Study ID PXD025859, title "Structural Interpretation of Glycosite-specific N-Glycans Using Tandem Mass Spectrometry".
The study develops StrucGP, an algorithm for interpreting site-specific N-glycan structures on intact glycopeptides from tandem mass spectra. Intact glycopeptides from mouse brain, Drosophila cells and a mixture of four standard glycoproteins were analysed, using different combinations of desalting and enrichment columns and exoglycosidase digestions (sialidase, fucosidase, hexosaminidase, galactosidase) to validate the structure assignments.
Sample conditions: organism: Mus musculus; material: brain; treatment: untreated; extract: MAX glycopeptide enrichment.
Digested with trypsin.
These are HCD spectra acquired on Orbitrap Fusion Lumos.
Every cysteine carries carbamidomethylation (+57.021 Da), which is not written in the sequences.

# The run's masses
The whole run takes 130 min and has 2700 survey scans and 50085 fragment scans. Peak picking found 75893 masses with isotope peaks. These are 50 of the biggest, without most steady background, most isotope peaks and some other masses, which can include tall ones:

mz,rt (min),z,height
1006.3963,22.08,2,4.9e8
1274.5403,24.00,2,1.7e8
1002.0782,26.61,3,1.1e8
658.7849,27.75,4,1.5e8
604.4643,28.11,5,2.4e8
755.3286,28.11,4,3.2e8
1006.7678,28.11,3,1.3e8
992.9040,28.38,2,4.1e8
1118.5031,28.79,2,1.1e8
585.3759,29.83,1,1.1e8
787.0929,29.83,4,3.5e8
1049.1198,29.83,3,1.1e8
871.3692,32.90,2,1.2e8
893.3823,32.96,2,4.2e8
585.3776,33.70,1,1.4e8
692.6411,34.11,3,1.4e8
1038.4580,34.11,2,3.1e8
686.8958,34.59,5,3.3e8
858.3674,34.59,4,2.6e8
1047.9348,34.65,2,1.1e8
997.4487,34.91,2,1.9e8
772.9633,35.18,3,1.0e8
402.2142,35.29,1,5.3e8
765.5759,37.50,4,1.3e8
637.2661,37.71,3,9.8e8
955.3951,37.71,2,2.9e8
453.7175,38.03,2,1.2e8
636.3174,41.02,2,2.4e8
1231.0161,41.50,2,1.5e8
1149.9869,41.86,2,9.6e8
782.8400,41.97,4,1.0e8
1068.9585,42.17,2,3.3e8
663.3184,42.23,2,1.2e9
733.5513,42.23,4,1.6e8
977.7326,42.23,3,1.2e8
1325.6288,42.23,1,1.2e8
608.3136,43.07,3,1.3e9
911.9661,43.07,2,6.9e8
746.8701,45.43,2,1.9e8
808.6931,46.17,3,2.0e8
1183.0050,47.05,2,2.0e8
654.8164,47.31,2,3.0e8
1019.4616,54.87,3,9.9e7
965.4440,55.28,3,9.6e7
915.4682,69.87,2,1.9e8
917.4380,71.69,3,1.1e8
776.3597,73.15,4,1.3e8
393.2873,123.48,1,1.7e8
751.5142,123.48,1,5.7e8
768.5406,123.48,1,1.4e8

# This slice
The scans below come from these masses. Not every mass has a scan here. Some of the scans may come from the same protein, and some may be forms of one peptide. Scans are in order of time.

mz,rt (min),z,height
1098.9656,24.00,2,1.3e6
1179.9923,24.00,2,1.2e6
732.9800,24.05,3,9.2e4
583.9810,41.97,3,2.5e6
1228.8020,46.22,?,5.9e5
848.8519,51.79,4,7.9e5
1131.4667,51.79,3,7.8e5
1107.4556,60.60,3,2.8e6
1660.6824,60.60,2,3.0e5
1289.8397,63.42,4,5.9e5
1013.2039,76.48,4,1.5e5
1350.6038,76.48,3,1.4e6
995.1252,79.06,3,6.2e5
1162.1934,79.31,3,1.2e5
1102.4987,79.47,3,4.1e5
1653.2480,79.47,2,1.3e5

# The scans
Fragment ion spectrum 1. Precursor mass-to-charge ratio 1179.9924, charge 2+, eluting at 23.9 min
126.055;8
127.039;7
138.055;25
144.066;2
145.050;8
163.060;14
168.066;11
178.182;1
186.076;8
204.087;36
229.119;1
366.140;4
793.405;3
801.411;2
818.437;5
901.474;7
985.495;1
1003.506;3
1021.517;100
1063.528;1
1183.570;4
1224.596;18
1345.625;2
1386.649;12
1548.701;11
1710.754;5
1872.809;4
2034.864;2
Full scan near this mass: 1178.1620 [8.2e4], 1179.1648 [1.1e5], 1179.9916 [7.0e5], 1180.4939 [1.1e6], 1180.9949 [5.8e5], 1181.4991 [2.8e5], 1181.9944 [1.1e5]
Assignments: none made
Leading candidate: unassigned

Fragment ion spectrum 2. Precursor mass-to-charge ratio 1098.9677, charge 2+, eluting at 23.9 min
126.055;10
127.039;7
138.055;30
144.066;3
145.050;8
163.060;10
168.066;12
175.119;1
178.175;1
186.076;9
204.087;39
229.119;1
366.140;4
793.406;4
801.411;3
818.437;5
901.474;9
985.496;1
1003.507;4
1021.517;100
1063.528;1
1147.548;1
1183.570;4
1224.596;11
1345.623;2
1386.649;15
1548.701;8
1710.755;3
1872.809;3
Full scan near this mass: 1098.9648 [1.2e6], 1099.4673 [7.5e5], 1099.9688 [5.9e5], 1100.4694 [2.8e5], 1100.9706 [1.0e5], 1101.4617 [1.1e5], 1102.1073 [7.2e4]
Assignments: Y1 (1021.517), HexNAc (204.087), HexNAc fragment (138.055), Y3 (1386.649), HexNAc-2H2O (168.066), Y2 (1224.596), HexNAc-H2O (186.076), Y4 (1548.701), Y0 (818.437), HexHexNAc (366.140), Y5 (1710.755), HexNAc fragment (144.066), b2 (229.119), y1 (175.119)
Leading candidate: VELNTSR with an N-glycan of about 1378 Da, composition not settled
P(correct): 90%
Protein: Contactin-associated protein 1 (Cntnap1, O54991)

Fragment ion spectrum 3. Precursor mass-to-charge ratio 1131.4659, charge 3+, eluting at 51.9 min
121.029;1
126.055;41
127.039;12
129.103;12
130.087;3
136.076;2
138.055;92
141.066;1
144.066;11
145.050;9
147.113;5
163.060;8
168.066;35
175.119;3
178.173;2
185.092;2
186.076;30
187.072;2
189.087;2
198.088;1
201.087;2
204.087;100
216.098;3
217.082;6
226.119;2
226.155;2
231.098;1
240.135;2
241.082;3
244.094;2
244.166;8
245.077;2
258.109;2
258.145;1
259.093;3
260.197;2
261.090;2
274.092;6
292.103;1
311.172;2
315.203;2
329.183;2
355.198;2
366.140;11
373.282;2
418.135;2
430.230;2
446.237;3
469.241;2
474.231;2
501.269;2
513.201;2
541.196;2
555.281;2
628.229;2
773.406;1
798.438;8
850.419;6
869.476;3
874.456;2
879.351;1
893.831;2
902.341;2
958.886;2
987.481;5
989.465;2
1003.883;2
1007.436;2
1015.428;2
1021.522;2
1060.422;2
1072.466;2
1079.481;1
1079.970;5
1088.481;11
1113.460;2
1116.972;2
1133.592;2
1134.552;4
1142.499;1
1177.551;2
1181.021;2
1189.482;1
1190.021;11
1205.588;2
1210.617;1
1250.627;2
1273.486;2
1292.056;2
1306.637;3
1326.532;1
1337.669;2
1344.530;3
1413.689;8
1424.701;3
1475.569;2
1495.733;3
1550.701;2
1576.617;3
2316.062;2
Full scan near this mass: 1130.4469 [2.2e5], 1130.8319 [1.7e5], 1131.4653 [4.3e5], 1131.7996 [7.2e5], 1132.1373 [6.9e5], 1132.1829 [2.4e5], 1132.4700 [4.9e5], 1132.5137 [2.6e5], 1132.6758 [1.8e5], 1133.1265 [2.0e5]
Assignments: HexNAc (204.087), HexNAc fragment (138.055), HexNAc-2H2O (168.066), HexNAc-H2O (186.076), y1-H2O (129.103), HexHexNAc (366.140), HexNAc fragment (144.066), Y1++ (1190.021), Y0++ (1088.481), y7 (850.419), y1 (147.113), y8 (987.481), y9 (1134.552), y11 (1306.637), y1-NH3 (130.087), b16++ (958.886), y10 (1205.588), y3 (373.282), b15++ (902.341), ME internal (261.090), b4 (541.196), b5 (628.229), b9-NH3++ (513.201), b17++ (1015.428), b15-NH3++ (893.831), y2 (260.197), b10 (1189.482), b11 (1326.532)
Leading candidate: WGCHSNQTAFHGCMELLK carrying about 1216 Da of N-glycan of unsettled composition
P(correct): 90%
Protein: Contactin-associated protein 1 (Cntnap1, O54991)

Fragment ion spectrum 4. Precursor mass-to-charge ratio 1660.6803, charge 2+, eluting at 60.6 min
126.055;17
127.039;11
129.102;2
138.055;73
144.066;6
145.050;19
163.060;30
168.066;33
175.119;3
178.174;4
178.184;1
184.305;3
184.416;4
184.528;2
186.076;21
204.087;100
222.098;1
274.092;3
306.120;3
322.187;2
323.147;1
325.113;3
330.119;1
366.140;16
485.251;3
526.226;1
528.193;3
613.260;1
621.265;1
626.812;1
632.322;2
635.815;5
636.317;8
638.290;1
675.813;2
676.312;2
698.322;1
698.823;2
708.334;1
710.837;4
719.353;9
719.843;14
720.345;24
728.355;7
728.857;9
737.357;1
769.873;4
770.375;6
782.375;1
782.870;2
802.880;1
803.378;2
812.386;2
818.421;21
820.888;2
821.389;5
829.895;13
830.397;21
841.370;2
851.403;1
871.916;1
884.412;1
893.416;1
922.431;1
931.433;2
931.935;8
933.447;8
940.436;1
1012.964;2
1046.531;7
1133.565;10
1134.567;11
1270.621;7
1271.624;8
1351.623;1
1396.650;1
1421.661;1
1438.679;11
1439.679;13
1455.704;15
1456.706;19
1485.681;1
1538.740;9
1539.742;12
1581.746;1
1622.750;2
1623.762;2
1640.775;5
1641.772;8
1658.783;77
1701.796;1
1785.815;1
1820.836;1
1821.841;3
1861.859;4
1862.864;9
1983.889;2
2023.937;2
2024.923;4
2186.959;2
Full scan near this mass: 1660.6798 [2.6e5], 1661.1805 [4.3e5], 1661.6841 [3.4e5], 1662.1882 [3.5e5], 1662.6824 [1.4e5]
Assignments: HexNAc (204.087), Y1 (1658.783), HexNAc fragment (138.055), HexNAc-2H2O (168.066), HexNAc-H2O (186.076), Y1++ M+1 (830.397), y6 (818.421), Y0 M+1 (1456.706), HexHexNAc (366.140), Y0 (1455.704), Y1++ (829.895), y9 M+1 (1134.567), y9 (1133.565), y5 (719.353), Y0++ M+1 (728.857), Y2 M+1 (1862.864), y10 M+1 (1271.624), y7 (933.447), y10++ M+1 (636.317), y8 (1046.531), y10 (1270.621), Y0++ (728.355), HexNAc fragment (144.066), y10++ (635.815), Y2 (1861.859), b3-NH3 (306.120), y3 (485.251), y1 (175.119), Hex2HexNAc (528.193), Y2++ (931.433), y4 (632.322), y2 (322.187), y10-H2O++ (626.812), b7 (737.357), b3 (323.147), b6-NH3 (621.265), b6 (638.290)
Leading candidate: AN(+1864.63)HSLDVSFYFR
P(correct): 90%
Protein: Contactin-associated protein 1 (Cntnap1, O54991)

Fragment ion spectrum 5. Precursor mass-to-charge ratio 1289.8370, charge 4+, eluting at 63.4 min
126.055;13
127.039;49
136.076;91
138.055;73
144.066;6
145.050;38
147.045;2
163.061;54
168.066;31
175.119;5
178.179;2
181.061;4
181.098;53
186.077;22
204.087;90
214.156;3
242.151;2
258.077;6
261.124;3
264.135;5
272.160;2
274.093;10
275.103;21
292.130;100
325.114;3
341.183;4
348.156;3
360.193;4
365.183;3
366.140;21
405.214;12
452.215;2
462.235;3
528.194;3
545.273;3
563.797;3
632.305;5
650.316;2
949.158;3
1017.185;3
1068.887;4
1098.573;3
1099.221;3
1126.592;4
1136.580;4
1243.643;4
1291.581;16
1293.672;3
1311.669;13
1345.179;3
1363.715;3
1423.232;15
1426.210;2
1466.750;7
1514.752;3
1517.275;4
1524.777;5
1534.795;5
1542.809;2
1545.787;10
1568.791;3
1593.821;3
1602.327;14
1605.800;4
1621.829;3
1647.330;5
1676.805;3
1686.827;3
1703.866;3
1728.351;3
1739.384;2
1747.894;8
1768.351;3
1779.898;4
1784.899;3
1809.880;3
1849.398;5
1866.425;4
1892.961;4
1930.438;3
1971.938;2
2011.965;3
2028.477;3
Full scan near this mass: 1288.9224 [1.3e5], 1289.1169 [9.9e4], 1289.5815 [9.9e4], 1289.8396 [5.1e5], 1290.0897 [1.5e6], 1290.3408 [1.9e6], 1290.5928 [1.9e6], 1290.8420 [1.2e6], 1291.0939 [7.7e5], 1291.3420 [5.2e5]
Assignments: b2 (292.130), Y immonium (136.076), HexNAc (204.087), HexNAc fragment (138.055), HexNAc-2H2O (168.066), HexNAc-H2O (186.077), HexHexNAc (366.140), b2-NH3 (275.103), b3 (405.214), Y1++ (1747.894), HexNAc fragment (144.066), a2 (264.135), y1 (175.119), b6-H2O (632.305), PYV internal (360.193), Y3++ (1930.438), Hex2HexNAc (528.194), b13 (1514.752), PY internal (261.124), SPY internal (348.156), b4 (462.235), QL-CO internal (214.156), b5-H2O (545.273), b6 (650.316), QL internal (242.151), LGT internal (272.160)
Leading candidate: YQLGTSPYVYQLTTRPVTDGQPHSVN(+1864.63)ITR
P(correct): 90%
Protein: Contactin-associated protein 1 (Cntnap1, O54991)

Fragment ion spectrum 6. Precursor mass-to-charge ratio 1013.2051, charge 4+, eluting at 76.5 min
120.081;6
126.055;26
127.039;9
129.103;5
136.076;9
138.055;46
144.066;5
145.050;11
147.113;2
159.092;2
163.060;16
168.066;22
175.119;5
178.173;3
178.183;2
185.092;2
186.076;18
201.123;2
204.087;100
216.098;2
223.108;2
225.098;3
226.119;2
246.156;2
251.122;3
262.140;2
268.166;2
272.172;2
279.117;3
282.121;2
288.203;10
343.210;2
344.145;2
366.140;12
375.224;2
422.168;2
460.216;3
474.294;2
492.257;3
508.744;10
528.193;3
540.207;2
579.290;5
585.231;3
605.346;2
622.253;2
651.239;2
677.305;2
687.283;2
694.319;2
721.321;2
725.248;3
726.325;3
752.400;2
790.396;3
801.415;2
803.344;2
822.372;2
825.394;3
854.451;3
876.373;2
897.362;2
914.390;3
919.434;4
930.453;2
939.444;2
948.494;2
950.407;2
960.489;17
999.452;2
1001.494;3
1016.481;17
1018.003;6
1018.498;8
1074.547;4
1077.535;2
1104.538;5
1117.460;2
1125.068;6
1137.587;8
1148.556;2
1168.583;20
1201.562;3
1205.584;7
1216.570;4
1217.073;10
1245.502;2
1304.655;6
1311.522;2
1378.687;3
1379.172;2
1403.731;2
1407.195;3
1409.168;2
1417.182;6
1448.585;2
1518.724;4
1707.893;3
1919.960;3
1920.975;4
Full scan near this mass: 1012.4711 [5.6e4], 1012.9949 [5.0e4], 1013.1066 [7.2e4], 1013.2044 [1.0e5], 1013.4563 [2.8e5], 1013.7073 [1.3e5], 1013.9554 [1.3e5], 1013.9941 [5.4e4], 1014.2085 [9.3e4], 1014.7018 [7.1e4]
Assignments: HexNAc (204.087), HexNAc fragment (138.055), HexNAc-2H2O (168.066), y9 (1168.583), HexNAc-H2O (186.076), y17++ (960.489), HexHexNAc (366.140), y2 (288.203), Y immonium (136.076), y18++ M+1 (1018.498), F immonium (120.081), Y0++ (1417.182), y20++ (1125.068), y18++ (1018.003), y1 (175.119), HexNAc fragment (144.066), Y1++ (1518.724), y17 M+1 (1920.975), y19++ (1074.547), y15++ (854.451), y17 (1919.960), b5 (585.231), y5 (726.325), y6 (825.394), y15 (1707.893), Hex2HexNAc (528.193), b8 (914.390), b4 (422.168), a2 (223.108), GPL internal (268.166), b8-NH3 (897.362)
Leading candidate: YSGN(+1216.42)YTIDPDGSGPLKPFVVYCDIR
P(correct): 90%
Protein: Contactin-associated protein 1 (Cntnap1, O54991)

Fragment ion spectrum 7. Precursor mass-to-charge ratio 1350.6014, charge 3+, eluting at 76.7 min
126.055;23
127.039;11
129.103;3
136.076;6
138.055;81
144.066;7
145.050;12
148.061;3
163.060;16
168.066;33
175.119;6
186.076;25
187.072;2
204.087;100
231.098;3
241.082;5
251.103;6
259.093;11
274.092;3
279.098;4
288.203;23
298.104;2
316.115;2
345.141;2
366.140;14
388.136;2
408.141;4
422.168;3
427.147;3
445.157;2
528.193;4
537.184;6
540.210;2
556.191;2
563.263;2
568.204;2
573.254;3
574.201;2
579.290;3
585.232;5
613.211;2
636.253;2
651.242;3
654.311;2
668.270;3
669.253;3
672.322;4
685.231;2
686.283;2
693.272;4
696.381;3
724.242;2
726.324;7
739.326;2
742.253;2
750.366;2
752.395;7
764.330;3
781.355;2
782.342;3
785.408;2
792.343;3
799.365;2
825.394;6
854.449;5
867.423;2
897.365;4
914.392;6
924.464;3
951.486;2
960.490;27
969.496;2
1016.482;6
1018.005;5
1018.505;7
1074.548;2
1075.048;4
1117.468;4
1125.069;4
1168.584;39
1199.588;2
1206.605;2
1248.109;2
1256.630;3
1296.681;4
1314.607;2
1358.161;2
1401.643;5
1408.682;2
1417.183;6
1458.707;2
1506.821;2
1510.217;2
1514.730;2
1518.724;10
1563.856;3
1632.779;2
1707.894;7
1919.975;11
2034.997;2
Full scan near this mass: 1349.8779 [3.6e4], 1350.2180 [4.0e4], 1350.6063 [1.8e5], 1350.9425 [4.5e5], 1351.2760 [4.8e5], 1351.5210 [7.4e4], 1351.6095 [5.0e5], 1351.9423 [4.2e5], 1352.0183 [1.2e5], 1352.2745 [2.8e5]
Assignments: HexNAc (204.087), HexNAc fragment (138.055), y9 (1168.584), HexNAc-2H2O (168.066), y17++ (960.490), HexNAc-H2O (186.076), y2 (288.203), HexHexNAc (366.140), y17 (1919.975), Y1++ (1518.724), y15 (1707.894), y5 (726.324), y18++ M+1 (1018.505), HexNAc fragment (144.066), b2 (251.103), y6 (825.394), b8 (914.392), Y0++ (1417.183), y1 (175.119), Y immonium (136.076), y15++ (854.449), b5 (585.232), y18++ (1018.005), y20++ (1125.069), y10 (1296.681), y19++ M+1 (1075.048), Hex2HexNAc (528.193), b8-NH3 (897.365), b4 (422.168), y7 (924.464), b6-NH3 (669.253), y11-H2O++ (696.381), b6-H2O (668.270), b7-NH3 (782.342), b7 (799.365), y4 (563.263), b7-H2O (781.355), y21++ (1206.605), y19++ (1074.548), y12 (1506.821), b5-NH3 (568.204), y18 (2034.997), b6 (686.283), y17-H2O++ (951.486)
Leading candidate: YSGN(+1216.42)YTIDPDGSGPLKPFVVYCDIR
P(correct): 90%
Protein: Contactin-associated protein 1 (Cntnap1, O54991)

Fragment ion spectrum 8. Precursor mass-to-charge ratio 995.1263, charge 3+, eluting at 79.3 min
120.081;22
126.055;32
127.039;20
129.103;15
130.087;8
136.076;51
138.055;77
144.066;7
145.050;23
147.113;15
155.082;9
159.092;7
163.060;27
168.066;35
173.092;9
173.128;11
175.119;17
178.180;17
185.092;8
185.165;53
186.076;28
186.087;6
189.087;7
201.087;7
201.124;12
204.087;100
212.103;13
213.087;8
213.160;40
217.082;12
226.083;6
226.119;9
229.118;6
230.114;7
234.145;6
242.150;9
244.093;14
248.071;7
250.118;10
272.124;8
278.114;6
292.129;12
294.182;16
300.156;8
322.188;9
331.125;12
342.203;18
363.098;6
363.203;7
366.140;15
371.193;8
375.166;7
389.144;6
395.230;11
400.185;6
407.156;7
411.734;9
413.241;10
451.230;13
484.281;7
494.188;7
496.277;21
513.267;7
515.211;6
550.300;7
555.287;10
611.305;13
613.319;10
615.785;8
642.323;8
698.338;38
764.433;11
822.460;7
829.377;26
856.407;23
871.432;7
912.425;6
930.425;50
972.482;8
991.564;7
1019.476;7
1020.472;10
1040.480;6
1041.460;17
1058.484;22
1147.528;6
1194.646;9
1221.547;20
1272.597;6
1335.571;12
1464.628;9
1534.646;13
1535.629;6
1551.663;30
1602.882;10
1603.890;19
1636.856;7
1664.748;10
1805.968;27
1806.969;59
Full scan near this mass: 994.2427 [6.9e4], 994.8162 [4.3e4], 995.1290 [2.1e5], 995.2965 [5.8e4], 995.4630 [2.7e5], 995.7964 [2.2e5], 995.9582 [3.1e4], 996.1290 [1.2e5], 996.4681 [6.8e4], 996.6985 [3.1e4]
Assignments: HexNAc (204.087), HexNAc fragment (138.055), Y1 M+1 (1806.969), HexNAc-2H2O (168.066), HexNAc-H2O (186.076), Y1 (1805.968), F immonium (120.081), Y0 M+1 (1603.890), LVE internal (342.203), y1 (175.119), HexHexNAc (366.140), y3 (451.230), y6 (764.433), Y0 (1602.882), y2 (322.188), y3++ (226.119), b3 (272.124), b5 (513.267), HexNAc fragment (144.066), y4 (550.300), y8 (991.564), b4 (400.185)
Leading candidate: VDGQLVN(+1378.48)LTLVEFR via the M+2 peak
P(correct): 90%
Protein: Contactin-associated protein 1 (Cntnap1, O54991)

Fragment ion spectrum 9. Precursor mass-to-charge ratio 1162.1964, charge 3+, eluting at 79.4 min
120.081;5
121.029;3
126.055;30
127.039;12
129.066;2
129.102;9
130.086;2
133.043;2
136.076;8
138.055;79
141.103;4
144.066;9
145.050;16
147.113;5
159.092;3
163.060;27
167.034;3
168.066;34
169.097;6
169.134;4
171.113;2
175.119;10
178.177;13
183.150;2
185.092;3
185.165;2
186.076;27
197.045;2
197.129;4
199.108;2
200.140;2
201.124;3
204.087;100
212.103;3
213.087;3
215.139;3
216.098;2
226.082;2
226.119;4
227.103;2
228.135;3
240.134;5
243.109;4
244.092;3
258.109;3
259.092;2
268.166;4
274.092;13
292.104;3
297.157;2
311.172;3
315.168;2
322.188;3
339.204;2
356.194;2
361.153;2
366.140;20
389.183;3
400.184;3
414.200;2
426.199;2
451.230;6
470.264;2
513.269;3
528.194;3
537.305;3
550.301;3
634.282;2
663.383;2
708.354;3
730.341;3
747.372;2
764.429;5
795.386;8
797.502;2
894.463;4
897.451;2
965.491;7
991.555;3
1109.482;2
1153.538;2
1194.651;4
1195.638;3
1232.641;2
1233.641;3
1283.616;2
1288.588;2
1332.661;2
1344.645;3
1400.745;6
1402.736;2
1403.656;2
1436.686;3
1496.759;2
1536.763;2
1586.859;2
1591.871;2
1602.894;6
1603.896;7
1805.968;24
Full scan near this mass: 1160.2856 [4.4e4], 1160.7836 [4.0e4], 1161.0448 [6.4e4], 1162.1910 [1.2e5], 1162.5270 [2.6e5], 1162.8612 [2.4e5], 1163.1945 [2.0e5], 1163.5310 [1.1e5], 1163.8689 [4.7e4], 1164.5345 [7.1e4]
Assignments: HexNAc (204.087), HexNAc fragment (138.055), HexNAc-2H2O (168.066), HexNAc-H2O (186.076), Y1 (1805.968), HexHexNAc (366.140), NeuAc-H2O (274.092), y1 (175.119), HexNAc fragment (144.066), Y0 M+1 (1603.896), Y0 (1602.894), y3 (451.230), F immonium (120.081), y6 (764.429), y3++ (226.119), LT-H2O internal (197.129), b5 (513.269), y4 (550.301), y2 (322.188), LT internal (215.139), Hex2HexNAc (528.194), NeuAc (292.104), NL internal (228.135), b4 (400.184), y9-NH3++ (537.305), y8 (991.555), y5 (663.383), NL-CO internal (200.140), DGQL internal (414.200)
Leading candidate: VDGQLVNLTLVEFR, glycosylated (about 1882 Da of glycan, composition uncertain)
P(correct): 90%
Protein: Contactin-associated protein 1 (Cntnap1, O54991)

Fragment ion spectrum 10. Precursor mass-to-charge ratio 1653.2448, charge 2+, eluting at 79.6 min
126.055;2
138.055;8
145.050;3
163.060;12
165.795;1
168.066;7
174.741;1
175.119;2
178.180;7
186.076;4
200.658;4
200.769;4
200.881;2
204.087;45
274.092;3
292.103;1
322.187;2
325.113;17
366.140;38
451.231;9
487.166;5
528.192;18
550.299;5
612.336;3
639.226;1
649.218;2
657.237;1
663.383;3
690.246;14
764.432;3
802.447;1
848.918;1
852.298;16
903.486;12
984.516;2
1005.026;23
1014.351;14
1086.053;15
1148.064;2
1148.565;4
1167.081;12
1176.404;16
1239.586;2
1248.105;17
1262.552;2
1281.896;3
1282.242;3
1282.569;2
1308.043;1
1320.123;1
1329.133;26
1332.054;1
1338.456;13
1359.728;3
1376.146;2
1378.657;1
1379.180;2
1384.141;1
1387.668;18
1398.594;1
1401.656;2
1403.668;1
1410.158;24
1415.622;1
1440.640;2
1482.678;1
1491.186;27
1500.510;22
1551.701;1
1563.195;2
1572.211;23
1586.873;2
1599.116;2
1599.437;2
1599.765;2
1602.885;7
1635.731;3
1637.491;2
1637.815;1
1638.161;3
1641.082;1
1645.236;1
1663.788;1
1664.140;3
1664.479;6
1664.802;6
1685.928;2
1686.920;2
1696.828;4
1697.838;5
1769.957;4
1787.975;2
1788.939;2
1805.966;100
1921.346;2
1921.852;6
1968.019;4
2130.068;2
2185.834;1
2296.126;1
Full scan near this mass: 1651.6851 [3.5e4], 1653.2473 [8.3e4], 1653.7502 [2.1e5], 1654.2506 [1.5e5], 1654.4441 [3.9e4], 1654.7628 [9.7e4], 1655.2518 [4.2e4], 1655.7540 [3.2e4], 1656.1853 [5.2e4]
Assignments: Y1 (1805.966), HexNAc (204.087), HexHexNAc (366.140), Y2++ (1005.026), Hex2HexNAc (528.192), Y5++ (1248.105), Y3++ (1086.053), Y4++ (1167.081), Y1++ (903.486), y3 (451.231), HexNAc fragment (138.055), HexNAc-2H2O (168.066), Y0 (1602.885), y4 (550.299), HexNAc-H2O (186.076), y6 (764.432), b6 (612.336), y5 (663.383), y2 (322.187), y1 (175.119)
Leading candidate: VDGQLVNLTLVEFR with an N-glycan of about 1703 Da, composition not settled
P(correct): 90%
Protein: Contactin-associated protein 1 (Cntnap1, O54991)

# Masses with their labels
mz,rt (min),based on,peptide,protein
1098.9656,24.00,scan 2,VELNTSR carrying about 1378 Da of N-glycan of unsettled composition,Cntnap1
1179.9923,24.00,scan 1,unknown,-
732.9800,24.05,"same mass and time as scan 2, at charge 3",VELNTSR carrying about 1378 Da of N-glycan of unsettled composition,Cntnap1
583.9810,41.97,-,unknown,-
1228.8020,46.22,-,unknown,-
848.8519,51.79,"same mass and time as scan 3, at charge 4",WGCHSNQTAFHGCMELLK carrying about 1216 Da of N-glycan of unsettled composition,Cntnap1
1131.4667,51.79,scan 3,WGCHSNQTAFHGCMELLK plus an N-glycan near 1216 Da; its composition is open,Cntnap1
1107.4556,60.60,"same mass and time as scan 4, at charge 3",AN(+1864.63)HSLDVSFYFR,Cntnap1
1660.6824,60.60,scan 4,AN(+1864.63)HSLDVSFYFR,Cntnap1
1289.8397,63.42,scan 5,YQLGTSPYVYQLTTRPVTDGQPHSVN(+1864.63)ITR,Cntnap1
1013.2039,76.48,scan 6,YSGN(+1216.42)YTIDPDGSGPLKPFVVYCDIR,Cntnap1
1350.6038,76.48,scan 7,YSGN(+1216.42)YTIDPDGSGPLKPFVVYCDIR,Cntnap1
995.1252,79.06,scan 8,VDGQLVN(+1378.48)LTLVEFR via the M+2 peak,Cntnap1
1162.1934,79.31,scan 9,VDGQLVNLTLVEFR carrying about 1882 Da of N-glycan of unsettled composition,Cntnap1
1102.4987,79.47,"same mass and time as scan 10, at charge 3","VDGQLVNLTLVEFR with an N-glycan of about 1703 Da, composition not settled",Cntnap1
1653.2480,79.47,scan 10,VDGQLVNLTLVEFR plus an N-glycan near 1703 Da; its composition is open,Cntnap1

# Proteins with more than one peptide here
- Scans 2, 3, 4, 5, 6, 7, 8, 9 and 10: 6 peptides of Contactin-associated protein 1 (Cntnap1, O54991). These scans cover residues 495-526, 595-619, 804-815, 841-847 and 1123-1151 of its 1385 residues.